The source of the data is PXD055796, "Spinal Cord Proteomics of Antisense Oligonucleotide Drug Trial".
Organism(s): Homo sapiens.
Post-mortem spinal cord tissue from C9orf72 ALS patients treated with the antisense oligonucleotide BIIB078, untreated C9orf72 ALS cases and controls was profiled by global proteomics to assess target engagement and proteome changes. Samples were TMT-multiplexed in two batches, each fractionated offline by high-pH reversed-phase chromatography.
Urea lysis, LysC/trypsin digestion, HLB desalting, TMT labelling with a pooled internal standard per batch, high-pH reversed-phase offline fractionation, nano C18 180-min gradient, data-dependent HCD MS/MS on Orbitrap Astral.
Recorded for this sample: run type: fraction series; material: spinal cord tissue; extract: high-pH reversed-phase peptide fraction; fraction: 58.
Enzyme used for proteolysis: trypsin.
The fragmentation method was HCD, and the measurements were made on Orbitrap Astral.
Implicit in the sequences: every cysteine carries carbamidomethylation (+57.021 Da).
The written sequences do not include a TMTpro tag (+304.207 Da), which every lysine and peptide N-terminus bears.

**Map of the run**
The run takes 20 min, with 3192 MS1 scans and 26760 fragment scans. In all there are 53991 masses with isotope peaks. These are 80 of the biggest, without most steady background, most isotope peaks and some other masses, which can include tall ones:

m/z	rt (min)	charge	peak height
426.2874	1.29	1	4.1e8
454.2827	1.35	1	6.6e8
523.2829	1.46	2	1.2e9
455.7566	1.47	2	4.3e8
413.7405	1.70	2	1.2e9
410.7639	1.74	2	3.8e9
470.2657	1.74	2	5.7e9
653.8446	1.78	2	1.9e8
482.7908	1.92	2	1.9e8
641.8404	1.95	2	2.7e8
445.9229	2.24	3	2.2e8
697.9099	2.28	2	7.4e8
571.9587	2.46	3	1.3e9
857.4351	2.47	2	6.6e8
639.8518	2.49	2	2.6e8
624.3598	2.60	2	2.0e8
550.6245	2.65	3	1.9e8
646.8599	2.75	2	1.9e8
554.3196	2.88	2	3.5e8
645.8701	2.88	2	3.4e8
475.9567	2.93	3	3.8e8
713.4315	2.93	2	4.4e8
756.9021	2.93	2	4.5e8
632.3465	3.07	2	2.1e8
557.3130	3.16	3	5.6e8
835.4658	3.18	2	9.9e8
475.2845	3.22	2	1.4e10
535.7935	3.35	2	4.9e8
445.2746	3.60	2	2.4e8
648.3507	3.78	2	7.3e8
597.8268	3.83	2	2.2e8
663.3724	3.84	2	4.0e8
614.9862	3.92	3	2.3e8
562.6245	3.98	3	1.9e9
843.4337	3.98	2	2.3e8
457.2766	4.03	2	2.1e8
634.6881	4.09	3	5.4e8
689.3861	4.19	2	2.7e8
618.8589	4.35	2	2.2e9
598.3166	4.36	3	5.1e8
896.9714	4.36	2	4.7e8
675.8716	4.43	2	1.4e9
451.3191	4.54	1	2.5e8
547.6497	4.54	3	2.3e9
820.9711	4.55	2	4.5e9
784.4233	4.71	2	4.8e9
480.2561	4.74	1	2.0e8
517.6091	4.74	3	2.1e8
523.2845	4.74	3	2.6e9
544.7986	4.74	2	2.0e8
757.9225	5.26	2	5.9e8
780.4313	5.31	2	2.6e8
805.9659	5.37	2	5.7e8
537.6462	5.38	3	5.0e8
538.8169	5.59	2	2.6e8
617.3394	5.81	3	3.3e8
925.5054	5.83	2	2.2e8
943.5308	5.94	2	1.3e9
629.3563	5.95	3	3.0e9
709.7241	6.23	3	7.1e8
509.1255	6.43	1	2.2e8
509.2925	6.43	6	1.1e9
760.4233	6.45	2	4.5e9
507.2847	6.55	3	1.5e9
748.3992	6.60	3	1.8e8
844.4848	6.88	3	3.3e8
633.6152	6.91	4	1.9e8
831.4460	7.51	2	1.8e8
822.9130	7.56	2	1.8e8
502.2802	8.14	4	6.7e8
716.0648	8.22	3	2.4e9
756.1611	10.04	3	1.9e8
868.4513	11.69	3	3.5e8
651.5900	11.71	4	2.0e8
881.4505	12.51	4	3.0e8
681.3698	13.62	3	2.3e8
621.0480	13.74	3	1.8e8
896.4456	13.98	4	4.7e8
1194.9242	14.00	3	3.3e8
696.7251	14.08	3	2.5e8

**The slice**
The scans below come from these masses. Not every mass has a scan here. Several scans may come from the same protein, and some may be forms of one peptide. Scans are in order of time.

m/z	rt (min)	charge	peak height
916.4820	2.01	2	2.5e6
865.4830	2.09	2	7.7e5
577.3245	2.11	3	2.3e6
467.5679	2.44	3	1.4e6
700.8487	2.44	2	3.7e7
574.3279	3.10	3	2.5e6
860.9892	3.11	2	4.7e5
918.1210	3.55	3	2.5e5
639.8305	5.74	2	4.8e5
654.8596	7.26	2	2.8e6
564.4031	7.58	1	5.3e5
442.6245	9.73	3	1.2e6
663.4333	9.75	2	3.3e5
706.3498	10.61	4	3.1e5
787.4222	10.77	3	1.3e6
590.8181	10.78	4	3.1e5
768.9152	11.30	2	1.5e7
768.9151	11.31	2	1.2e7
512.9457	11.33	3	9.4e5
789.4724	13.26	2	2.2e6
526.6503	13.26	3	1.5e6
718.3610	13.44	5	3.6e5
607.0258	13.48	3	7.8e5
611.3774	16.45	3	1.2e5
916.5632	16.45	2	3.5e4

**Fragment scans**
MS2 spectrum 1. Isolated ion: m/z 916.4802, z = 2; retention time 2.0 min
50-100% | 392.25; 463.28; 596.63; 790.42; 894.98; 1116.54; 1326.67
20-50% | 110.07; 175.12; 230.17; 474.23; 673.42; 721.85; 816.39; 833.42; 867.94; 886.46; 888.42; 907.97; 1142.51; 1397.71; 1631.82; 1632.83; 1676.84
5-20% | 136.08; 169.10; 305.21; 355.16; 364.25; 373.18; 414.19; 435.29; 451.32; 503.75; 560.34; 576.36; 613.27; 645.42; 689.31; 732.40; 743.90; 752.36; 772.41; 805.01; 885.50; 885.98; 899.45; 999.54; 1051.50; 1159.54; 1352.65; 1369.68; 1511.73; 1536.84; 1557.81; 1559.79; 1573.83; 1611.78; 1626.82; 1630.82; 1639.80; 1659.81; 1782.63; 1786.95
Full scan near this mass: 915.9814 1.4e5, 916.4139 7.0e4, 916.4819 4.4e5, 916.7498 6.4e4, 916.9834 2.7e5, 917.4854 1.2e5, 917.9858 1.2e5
Sequence: SAPLPNDSQAR(cit)SGAR
Posterior probability: 40%
Protein: Phosphatidylinositol 5-phosphate 4-kinase type-2 alpha (PIP4K2A, P48426), if the peptide is right
Assigned peaks: 175.12 (y1), 305.21 (tag ion), 364.25 (a1), 392.25 (b1), 435.29 (a2), 463.28 (b2), 560.34 (b3), 673.42 (b4), 816.39 (y8-NH3), 833.42 (y8), 907.97 (prec-NH3++), 999.54 (b7), 1142.51 (y11-NH3), 1159.54 (y11), 1352.65 (y13-NH3), 1369.68 (y13)

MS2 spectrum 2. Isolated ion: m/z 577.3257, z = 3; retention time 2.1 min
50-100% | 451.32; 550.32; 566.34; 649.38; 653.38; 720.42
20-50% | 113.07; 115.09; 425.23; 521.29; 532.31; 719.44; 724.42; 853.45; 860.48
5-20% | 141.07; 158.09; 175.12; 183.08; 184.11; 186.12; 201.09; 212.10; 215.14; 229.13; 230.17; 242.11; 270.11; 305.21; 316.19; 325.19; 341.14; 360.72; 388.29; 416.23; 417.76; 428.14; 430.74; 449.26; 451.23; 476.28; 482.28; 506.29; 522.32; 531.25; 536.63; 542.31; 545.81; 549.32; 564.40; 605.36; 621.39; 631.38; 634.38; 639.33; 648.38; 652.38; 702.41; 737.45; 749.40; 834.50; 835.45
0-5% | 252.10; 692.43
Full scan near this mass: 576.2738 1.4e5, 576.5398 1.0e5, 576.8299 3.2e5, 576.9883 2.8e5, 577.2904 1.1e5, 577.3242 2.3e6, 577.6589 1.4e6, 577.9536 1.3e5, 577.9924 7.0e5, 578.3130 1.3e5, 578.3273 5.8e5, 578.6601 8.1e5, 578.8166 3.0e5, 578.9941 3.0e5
Sequence: GSTVAREASDK isolated at M+1
Posterior probability: 90%
Protein: Phosphatidylinositol 5-phosphate 4-kinase type-2 alpha (PIP4K2A, P48426) (or a close relative)
Assigned peaks: 183.08 (internal-EA-H2O), 201.09 (internal-EA), 305.21 (tag ion), 449.26 (b2), 451.32 (y1), 522.32 (a3), 532.31 (b3-H2O), 549.32 (y2-NH3), 550.32 (b3), 566.34 (y2), 621.39 (a4), 649.38 (b4), 653.38 (y3), 702.41 (b5-H2O), 720.42 (b5), 724.42 (y4), 835.45 (y5-H2O), 853.45 (y5)

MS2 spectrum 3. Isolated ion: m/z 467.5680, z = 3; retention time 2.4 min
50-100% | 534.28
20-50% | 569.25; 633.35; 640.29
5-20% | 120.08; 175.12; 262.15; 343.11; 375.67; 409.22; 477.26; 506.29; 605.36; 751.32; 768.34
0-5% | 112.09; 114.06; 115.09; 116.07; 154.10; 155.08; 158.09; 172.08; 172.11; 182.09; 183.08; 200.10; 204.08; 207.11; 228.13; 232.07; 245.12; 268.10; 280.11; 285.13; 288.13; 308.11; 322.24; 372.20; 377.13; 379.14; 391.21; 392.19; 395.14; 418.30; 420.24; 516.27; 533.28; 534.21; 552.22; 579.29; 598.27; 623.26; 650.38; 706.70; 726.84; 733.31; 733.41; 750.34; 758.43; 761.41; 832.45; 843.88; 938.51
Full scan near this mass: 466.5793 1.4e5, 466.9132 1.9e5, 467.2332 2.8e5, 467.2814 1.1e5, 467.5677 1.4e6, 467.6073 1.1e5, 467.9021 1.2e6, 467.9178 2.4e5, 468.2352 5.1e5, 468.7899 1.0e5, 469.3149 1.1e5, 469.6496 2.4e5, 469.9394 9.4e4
Sequence: DGGVQACFSR
Posterior probability: 99%
Protein: Guanine nucleotide-binding protein G(i) subunit alpha-3 (GNAI3, P08754)
Assigned peaks: 112.09 (imm(R-NH3)), 120.08 (imm(F)), 158.09 (y1-NH3), 172.11 (internal-QA-CO), 175.12 (y1), 200.10 (internal-QA), 204.08 (internal-AC-CO), 228.13 (internal-VQ), 232.07 (internal-AC), 245.12 (y2-NH3), 262.15 (y2), 280.11 (internal-CF-CO), 285.13 (y4++), 308.11 (internal-CF), 375.67 (y6-H2O++), 377.13 (internal-CFS-H2O), 379.14 (internal-ACF), 391.21 (y3-H2O), 392.19 (y3-NH3), 395.14 (internal-CFS), 409.22 (y3), 420.24 (b1), 477.26 (b2), 506.29 (a3), 516.27 (b3-H2O), 534.28 (b3), 552.22 (y4-NH3), 569.25 (y4), 605.36 (a4), 623.26 (y5-NH3), 633.35 (b4), 640.29 (y5), 733.41 (a5), 751.32 (y6-NH3), 761.41 (b5), 768.34 (y6), 832.45 (b6)

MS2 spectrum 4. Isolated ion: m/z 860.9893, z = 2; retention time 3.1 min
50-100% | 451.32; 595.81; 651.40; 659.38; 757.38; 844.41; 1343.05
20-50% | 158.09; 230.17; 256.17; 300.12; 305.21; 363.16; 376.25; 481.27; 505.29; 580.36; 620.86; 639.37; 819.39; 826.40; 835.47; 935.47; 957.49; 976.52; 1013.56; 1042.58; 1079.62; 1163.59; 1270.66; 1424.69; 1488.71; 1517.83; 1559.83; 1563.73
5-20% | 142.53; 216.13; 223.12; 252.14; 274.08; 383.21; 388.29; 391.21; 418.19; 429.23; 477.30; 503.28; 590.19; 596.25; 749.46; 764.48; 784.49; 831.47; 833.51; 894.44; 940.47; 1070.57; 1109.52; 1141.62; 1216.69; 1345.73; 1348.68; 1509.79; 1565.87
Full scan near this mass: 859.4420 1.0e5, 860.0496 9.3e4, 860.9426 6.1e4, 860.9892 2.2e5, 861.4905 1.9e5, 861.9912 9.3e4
Sequence: AEHDSILAEK
Posterior probability: 99%
Protein: Threonine--tRNA ligase 1, cytoplasmic (TARS1, P26639)
Assigned peaks: 305.21 (tag ion), 376.25 (b1), 429.23 (internal-DSIL), 451.32 (y1), 477.30 (a2), 505.29 (b2), 580.36 (y2), 651.40 (y3), 757.38 (b4), 764.48 (y4), 826.40 (b5-H2O), 844.41 (b5), 957.49 (b6), 1042.58 (a7), 1070.57 (b7), 1079.62 (y7), 1141.62 (b8), 1216.69 (y8), 1270.66 (b9), 1345.73 (y9)

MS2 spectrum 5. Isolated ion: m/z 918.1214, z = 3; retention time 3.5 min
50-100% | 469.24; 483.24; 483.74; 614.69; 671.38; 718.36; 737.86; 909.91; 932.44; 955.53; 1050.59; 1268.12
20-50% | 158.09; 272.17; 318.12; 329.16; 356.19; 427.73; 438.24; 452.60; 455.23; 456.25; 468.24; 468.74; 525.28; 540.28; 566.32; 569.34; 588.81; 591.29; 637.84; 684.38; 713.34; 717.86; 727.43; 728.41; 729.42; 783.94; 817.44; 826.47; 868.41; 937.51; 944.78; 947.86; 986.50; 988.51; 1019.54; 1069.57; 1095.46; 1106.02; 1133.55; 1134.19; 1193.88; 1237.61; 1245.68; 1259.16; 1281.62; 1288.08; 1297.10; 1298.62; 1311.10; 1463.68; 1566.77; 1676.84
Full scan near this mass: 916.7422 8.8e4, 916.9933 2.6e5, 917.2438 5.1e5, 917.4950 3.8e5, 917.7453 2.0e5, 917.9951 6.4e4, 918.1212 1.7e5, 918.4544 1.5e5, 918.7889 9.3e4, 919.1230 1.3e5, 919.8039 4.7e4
Sequence: RQECSIPVCGQDQVTVAM(ox)TPR
Posterior probability: 90%
Protein: Prothrombin (F2, P00734)
Assigned peaks: 158.09 (y1-NH3), 272.17 (y2), 356.19 (y3-NH3), 456.25 (y4-CH4SO), 483.24 (b5++), 591.29 (y5), 637.84 (b8++), 717.86 (b9++), 737.86 (b10-NH3++), 826.47 (y8-CH4SO), 1133.55 (y10)

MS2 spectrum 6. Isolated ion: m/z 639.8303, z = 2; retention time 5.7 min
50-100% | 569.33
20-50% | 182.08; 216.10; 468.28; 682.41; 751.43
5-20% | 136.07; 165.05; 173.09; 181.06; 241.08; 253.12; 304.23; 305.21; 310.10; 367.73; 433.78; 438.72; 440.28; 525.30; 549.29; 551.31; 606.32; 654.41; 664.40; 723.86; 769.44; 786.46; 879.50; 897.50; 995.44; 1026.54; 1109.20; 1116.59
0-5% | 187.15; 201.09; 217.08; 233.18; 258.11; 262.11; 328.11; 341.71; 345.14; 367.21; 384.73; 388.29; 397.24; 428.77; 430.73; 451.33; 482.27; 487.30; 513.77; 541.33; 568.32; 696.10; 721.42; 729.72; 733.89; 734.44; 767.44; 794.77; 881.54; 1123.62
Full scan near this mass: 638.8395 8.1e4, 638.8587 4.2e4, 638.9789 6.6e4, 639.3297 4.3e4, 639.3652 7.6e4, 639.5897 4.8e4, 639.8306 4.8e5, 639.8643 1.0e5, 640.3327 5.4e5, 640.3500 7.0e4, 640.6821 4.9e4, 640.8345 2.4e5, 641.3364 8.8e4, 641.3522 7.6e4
Sequence: YTISQEAY
Posterior probability: 99%
Protein: Tubulin-folding cofactor B (TBCB, Q99426)
Assigned peaks: 136.07 (imm(Y)), 173.09 (internal-EA-CO), 182.08 (y1), 201.09 (internal-EA), 216.10 (internal-SQ), 253.12 (y2), 258.11 (internal-QE), 305.21 (tag ion), 345.14 (internal-SQE), 440.28 (a1), 468.28 (b1), 541.33 (a2), 551.31 (b2-H2O), 569.33 (b2), 654.41 (a3), 664.40 (b3-H2O), 682.41 (b3), 751.43 (b4-H2O), 769.44 (b4), 879.50 (b5-H2O), 897.50 (b5), 1026.54 (b6)

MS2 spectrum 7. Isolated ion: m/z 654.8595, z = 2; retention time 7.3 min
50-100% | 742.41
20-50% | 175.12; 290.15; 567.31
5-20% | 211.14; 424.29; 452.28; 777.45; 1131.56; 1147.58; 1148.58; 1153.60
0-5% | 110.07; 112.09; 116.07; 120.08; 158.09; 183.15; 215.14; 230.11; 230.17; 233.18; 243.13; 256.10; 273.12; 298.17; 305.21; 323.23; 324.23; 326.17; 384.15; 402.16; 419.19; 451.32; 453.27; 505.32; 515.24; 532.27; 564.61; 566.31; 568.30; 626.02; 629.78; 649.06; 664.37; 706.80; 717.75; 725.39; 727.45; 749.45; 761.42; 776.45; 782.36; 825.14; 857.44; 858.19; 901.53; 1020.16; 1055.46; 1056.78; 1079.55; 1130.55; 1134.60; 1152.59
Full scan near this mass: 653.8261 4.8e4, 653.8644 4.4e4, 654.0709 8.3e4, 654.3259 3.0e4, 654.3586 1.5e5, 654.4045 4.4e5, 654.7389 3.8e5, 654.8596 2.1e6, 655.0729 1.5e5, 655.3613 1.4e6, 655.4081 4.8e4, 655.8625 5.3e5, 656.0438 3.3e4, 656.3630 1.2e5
Sequence: FDPIIEDR
Posterior probability: 99%
Protein: Creatine kinase B-type (CKB, P12277)
Assigned peaks: 112.09 (imm(R-NH3)), 120.08 (imm(F)), 158.09 (y1-NH3), 175.12 (y1), 183.15 (internal-PI-CO), 211.14 (internal-PI), 215.14 (internal-IE-CO), 243.13 (internal-IE), 273.12 (y2-NH3), 290.15 (y2), 305.21 (tag ion), 324.23 (internal-PII), 326.17 (internal-DPI), 402.16 (y3-NH3), 419.19 (y3), 424.29 (a1), 452.28 (b1), 453.27 (internal-PIIE), 515.24 (y4-NH3), 532.27 (y4), 567.31 (b2), 568.30 (internal-PIIED), 664.37 (b3), 725.39 (y6-NH3), 742.41 (y6), 777.45 (b4), 857.44 (y7), 1134.60 (b7)

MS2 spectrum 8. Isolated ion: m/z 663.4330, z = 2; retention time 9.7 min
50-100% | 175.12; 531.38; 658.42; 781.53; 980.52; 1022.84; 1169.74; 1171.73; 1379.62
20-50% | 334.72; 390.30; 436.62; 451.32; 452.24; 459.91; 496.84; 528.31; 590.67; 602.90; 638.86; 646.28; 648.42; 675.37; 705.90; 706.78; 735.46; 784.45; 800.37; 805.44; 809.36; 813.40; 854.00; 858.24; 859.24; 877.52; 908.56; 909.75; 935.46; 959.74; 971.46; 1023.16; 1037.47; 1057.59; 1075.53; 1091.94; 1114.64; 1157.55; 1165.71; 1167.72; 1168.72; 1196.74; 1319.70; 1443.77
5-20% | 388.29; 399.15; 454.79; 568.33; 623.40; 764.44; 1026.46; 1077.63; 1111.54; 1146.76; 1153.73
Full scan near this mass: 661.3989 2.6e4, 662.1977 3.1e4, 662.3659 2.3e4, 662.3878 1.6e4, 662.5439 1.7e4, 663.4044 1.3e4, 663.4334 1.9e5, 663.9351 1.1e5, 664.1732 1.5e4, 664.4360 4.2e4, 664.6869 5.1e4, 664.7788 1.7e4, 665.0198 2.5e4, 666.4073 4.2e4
Sequence: ILHILGSIR
Posterior probability: 90%
Protein: Actin-related protein 10 (ACTR10, Q9NZ32)
Assigned peaks: 175.12 (y1), 390.30 (a1), 454.79 (y8++), 528.31 (y5-NH3), 531.38 (b2), 658.42 (y6), 781.53 (b4), 908.56 (y8)

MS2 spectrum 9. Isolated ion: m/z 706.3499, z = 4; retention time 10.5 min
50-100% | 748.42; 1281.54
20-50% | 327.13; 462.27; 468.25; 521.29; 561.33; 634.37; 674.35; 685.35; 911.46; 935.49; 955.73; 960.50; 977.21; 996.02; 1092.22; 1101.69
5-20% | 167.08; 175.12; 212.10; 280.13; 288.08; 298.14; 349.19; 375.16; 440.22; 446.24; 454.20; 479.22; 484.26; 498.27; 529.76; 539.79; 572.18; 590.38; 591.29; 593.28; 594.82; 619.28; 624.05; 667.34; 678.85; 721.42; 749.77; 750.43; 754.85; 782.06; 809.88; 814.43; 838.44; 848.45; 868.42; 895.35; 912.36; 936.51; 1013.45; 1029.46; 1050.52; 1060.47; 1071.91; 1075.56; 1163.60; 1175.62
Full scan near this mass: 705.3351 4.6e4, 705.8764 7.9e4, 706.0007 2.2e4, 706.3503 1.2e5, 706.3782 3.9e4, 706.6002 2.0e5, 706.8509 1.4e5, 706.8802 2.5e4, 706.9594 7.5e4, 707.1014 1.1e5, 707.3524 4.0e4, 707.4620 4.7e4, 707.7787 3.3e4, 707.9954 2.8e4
Sequence: TDLNPDNLQGGDDLDPNYVLSSR
Posterior probability: 99%
Protein: Creatine kinase B-type (CKB, P12277)
Assigned peaks: 175.12 (y1), 288.08 (internal-GDD), 327.13 (internal-NPD), 349.19 (y3), 375.16 (internal-PNY), 440.22 (internal-DLNP), 462.27 (y4), 468.25 (y8++), 521.29 (b2), 561.33 (y5), 634.37 (b3), 674.35 (internal-PNYVLS), 748.42 (b4), 809.88 (y15-NH3++), 838.44 (y7), 935.49 (y8), 960.50 (b6), 1029.46 (y19-NH3++), 1050.52 (y9), 1163.60 (y10)

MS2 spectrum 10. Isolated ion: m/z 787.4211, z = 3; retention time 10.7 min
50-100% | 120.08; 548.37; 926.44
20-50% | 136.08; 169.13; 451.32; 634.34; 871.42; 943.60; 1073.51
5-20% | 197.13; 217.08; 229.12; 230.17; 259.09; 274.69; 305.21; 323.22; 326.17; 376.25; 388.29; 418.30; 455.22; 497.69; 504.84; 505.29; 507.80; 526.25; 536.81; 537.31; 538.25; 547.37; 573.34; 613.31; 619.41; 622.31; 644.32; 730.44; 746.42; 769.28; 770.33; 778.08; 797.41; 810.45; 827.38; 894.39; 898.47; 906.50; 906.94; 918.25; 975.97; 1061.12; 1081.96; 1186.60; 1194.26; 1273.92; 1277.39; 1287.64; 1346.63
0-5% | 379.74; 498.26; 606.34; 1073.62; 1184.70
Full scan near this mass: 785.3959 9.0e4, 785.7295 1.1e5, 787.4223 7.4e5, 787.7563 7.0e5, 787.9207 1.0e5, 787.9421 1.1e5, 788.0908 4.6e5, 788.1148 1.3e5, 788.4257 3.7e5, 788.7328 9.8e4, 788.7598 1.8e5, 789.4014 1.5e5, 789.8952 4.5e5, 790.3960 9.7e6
Sequence: AEEYEFLTPVEEAPK
Posterior probability: 99%
Protein: Rho GDP-dissociation inhibitor 1 (ARHGDIA, P52565)
Assigned peaks: 120.08 (imm(F)), 136.08 (imm(Y)), 169.13 (internal-PV-CO), 197.13 (internal-PV), 229.12 (internal-VE), 259.09 (internal-EE), 274.69 (y2++), 305.21 (tag ion), 326.17 (internal-PVE), 376.25 (b1), 451.32 (y1), 505.29 (b2), 526.25 (internal-PVEEA), 537.31 (y7++), 548.37 (y2), 606.34 (a3), 619.41 (y3), 634.34 (b3), 730.44 (y4-H2O), 797.41 (b4), 926.44 (b5), 1073.51 (b6), 1073.62 (y7), 1186.60 (b7), 1287.64 (b8)

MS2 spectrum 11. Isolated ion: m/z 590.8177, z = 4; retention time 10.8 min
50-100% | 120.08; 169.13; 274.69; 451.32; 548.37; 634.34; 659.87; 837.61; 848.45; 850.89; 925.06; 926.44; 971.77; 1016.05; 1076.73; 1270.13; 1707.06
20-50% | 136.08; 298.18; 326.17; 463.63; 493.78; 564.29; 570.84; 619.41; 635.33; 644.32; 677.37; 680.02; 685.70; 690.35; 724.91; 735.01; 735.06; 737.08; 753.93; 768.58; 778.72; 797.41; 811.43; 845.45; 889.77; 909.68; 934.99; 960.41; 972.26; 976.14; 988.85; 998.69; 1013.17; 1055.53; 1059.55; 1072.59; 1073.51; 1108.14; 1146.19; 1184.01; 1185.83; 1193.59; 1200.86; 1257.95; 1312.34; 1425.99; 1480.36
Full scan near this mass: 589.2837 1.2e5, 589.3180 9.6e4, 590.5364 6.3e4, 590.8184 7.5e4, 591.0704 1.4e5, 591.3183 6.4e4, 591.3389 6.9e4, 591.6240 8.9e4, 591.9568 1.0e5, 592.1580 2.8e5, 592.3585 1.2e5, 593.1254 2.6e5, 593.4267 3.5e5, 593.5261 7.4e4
The same neutral mass as scan 10, in a different charge state and at about the same time. The peaks in common include scan 10's b3, b4, b5, b6, y1, y2, y2++ and y3.
Sequence: AEEYEFLTPVEEAPK
Posterior probability: 99%
Protein: Rho GDP-dissociation inhibitor 1 (ARHGDIA, P52565)
Assigned peaks: 120.08 (imm(F)), 136.08 (imm(Y)), 274.69 (y2++), 451.32 (y1), 548.37 (y2), 619.41 (y3), 634.34 (b3), 797.41 (b4), 926.44 (b5), 1073.51 (b6)

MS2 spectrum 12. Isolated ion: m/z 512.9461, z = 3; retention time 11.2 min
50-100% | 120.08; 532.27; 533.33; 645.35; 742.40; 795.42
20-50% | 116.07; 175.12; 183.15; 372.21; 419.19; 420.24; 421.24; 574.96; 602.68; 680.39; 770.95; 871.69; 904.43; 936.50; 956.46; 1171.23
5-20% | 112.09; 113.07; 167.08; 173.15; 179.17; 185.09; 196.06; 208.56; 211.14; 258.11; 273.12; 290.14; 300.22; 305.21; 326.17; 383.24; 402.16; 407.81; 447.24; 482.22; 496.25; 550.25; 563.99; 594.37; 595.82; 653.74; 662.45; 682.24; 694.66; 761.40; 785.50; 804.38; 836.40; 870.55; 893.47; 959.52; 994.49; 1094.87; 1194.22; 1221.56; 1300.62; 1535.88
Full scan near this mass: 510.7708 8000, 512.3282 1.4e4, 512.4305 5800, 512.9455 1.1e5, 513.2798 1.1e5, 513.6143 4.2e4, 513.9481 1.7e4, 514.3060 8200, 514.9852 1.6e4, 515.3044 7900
Relative to scan 7, the neutral mass is about 228.11 Da heavier. Shared peaks include scan 7's y1, y2, y3, y4 and y6. Moved by the same mass: that scan's b1 to 680.39 (b3 here), b2 to 795.42 (b4 here).
Sequence: DLFDPIIEDR
Posterior probability: 99%
Protein: Creatine kinase B-type (CKB, P12277)
Assigned peaks: 112.09 (imm(R-NH3)), 120.08 (imm(F)), 175.12 (y1), 183.15 (internal-PI-CO), 211.14 (internal-PI), 273.12 (y2-NH3), 290.14 (y2), 305.21 (tag ion), 326.17 (internal-DPI), 402.16 (y3-NH3), 419.19 (y3), 420.24 (b1), 532.27 (y4), 533.33 (b2), 645.35 (y5), 680.39 (b3), 742.40 (y6), 795.42 (b4)

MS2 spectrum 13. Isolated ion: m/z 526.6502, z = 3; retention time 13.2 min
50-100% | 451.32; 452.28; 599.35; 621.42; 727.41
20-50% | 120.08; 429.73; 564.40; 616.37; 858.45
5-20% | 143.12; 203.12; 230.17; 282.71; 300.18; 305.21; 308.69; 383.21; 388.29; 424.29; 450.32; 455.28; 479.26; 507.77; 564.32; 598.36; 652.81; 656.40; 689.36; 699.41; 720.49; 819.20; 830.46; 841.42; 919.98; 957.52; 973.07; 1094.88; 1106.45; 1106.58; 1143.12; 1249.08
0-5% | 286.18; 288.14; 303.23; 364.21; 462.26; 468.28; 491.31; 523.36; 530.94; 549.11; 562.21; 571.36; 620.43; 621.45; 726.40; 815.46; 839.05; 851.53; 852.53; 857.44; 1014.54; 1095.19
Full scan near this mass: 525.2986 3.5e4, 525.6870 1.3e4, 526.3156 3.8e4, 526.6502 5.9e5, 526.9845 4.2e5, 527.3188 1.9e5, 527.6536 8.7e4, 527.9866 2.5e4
Sequence: FFQMVGLK
Posterior probability: 99%
Protein: Parvalbumin alpha (PVALB, P20472)
Assigned peaks: 120.08 (imm(F)), 282.71 (y2++), 288.14 (internal-MVG), 305.21 (tag ion), 424.29 (a1), 451.32 (y1), 452.28 (b1), 564.40 (y2), 571.36 (a2), 599.35 (b2), 621.42 (y3), 699.41 (a3), 720.49 (y4), 727.41 (b3), 841.42 (b4-NH3), 851.53 (y5), 858.45 (b4), 957.52 (b5), 1014.54 (b6)

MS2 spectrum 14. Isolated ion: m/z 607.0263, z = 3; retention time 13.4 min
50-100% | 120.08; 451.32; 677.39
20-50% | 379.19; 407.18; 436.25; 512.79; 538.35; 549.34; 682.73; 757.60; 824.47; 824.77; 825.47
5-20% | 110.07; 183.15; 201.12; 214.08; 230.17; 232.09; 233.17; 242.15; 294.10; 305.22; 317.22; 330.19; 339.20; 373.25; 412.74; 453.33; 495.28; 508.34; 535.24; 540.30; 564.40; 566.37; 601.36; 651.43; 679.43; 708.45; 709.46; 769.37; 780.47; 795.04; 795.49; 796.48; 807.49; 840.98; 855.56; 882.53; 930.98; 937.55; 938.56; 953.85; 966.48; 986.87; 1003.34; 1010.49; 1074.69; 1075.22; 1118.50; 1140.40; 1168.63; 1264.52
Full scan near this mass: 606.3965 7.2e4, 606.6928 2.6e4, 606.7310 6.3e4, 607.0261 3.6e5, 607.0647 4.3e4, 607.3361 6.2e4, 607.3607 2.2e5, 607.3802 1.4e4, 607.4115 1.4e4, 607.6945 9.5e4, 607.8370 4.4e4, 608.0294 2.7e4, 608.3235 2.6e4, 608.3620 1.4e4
Sequence: MLQFISSGLSK
Posterior probability: 99%
Protein: Aconitate hydratase, mitochondrial (ACO2, Q99798)
Assigned peaks: 120.08 (imm(F)), 201.12 (internal-IS), 232.09 (internal-SSG), 242.15 (internal-LQ), 305.22 (tag ion), 317.22 (y3-H2O++), 436.25 (b1), 451.32 (y1), 538.35 (y2), 549.34 (b2), 601.36 (prec-NH3+++), 651.43 (y3), 677.39 (b3), 708.45 (y4), 795.49 (y5), 824.47 (b4), 825.47 (b4 iso1), 882.53 (y6), 937.55 (b5), 1168.63 (b8)

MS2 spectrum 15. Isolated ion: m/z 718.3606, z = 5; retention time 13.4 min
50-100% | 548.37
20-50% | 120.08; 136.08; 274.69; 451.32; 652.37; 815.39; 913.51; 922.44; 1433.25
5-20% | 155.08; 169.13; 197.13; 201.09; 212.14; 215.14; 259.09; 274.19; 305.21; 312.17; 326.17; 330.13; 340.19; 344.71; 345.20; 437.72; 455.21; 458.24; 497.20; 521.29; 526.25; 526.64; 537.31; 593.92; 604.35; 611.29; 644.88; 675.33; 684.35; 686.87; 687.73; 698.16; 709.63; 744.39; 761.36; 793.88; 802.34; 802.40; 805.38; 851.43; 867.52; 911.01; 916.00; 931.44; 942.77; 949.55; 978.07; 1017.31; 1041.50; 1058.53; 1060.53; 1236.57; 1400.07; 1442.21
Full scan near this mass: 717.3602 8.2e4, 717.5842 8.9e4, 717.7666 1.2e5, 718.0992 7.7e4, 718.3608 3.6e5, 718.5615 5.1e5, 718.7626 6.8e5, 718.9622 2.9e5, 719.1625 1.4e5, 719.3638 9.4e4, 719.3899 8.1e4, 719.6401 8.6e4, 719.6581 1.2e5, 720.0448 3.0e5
Sequence: TDYMVGSYGPRAEEYEFLTPVEEAPK isolated at M+1
Posterior probability: 75%
Protein: Rho GDP-dissociation inhibitor 1 (ARHGDIA, P52565), if the peptide is right
Assigned peaks: 120.08 (imm(F)), 136.08 (imm(Y)), 274.69 (y2++), 305.21 (tag ion), 326.17 (internal-PVE), 451.32 (y1), 455.21 (internal-PVEE), 521.29 (b2), 526.25 (internal-PVEEA), 537.31 (y7++), 548.37 (y2), 684.35 (b3), 815.39 (b4), 922.44 (b14-NH3++), 1058.53 (b7)

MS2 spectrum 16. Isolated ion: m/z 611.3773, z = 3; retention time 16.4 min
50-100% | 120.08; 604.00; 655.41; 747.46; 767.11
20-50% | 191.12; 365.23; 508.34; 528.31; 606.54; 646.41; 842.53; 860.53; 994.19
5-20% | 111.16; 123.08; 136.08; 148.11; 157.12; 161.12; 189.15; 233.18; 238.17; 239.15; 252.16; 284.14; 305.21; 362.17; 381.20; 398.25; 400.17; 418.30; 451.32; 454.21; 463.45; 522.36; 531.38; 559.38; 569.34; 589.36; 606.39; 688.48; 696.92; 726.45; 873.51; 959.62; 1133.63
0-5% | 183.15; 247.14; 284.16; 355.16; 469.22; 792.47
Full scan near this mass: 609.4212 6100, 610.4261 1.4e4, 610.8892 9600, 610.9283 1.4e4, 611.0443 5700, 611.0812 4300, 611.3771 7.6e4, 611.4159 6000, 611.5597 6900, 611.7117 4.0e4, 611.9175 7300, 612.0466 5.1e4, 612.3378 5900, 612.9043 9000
Sequence: ILDTLVFAFGK
Posterior probability: 99%
Protein: Transportin-2 (TNPO2, O14787)
Assigned peaks: 120.08 (imm(F)), 247.14 (internal-VF), 305.21 (tag ion), 418.30 (b1), 451.32 (y1), 508.34 (y2), 531.38 (b2), 646.41 (b3), 655.41 (y3), 726.45 (y4), 747.46 (b4), 842.53 (b5-H2O), 860.53 (b5), 873.51 (y5), 959.62 (b6)

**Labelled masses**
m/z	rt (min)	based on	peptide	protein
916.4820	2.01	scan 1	SAPLPNDSQAR(cit)SGAR (only a guess)	PIP4K2A, if the peptide is right
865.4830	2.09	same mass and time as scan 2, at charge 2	GSTVAREASDK isolated at M+1	PIP4K2A (or a close relative)
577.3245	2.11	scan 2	GSTVAREASDK isolated at M+1	PIP4K2A (or a close relative)
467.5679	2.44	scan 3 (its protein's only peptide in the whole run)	DGGVQACFSR	GNAI3 (rests on one peptide)
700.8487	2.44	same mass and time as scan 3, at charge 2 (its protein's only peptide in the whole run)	DGGVQACFSR	GNAI3 (rests on one peptide)
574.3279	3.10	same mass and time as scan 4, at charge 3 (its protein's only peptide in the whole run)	AEHDSILAEK	TARS1 (rests on one peptide)
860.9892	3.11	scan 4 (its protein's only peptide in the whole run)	AEHDSILAEK	TARS1 (rests on one peptide)
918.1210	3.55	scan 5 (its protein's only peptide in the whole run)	RQECSIPVCGQDQVTVAM(ox)TPR	F2 (rests on one peptide)
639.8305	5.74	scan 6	YTISQEAY	TBCB
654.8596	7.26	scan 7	FDPIIEDR	CKB
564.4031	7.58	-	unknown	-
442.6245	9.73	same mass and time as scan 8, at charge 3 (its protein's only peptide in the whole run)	ILHILGSIR	ACTR10 (rests on one peptide)
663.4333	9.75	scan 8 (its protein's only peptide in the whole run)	ILHILGSIR	ACTR10 (rests on one peptide)
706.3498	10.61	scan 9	TDLNPDNLQGGDDLDPNYVLSSR	CKB
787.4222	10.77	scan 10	AEEYEFLTPVEEAPK	ARHGDIA
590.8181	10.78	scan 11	AEEYEFLTPVEEAPK	ARHGDIA
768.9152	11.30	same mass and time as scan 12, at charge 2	DLFDPIIEDR	CKB
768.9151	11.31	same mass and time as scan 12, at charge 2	DLFDPIIEDR	CKB
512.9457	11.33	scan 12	DLFDPIIEDR	CKB
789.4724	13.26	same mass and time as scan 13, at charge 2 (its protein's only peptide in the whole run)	FFQMVGLK	PVALB (rests on one peptide)
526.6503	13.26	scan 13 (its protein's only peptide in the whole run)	FFQMVGLK	PVALB (rests on one peptide)
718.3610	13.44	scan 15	TDYMVGSYGPRAEEYEFLTPVEEAPK isolated at M+1 (uncertain)	ARHGDIA, if the peptide is right
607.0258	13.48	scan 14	MLQFISSGLSK	ACO2
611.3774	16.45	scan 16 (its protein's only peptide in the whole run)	ILDTLVFAFGK	TNPO2 (rests on one peptide)
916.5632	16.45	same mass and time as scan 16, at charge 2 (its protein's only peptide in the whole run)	ILDTLVFAFGK	TNPO2 (rests on one peptide)

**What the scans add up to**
- Scans 7, 9 and 12: 3 peptides of Creatine kinase B-type (CKB, P12277). These scans cover residues 87-96 and 108-130 of its 381 residues.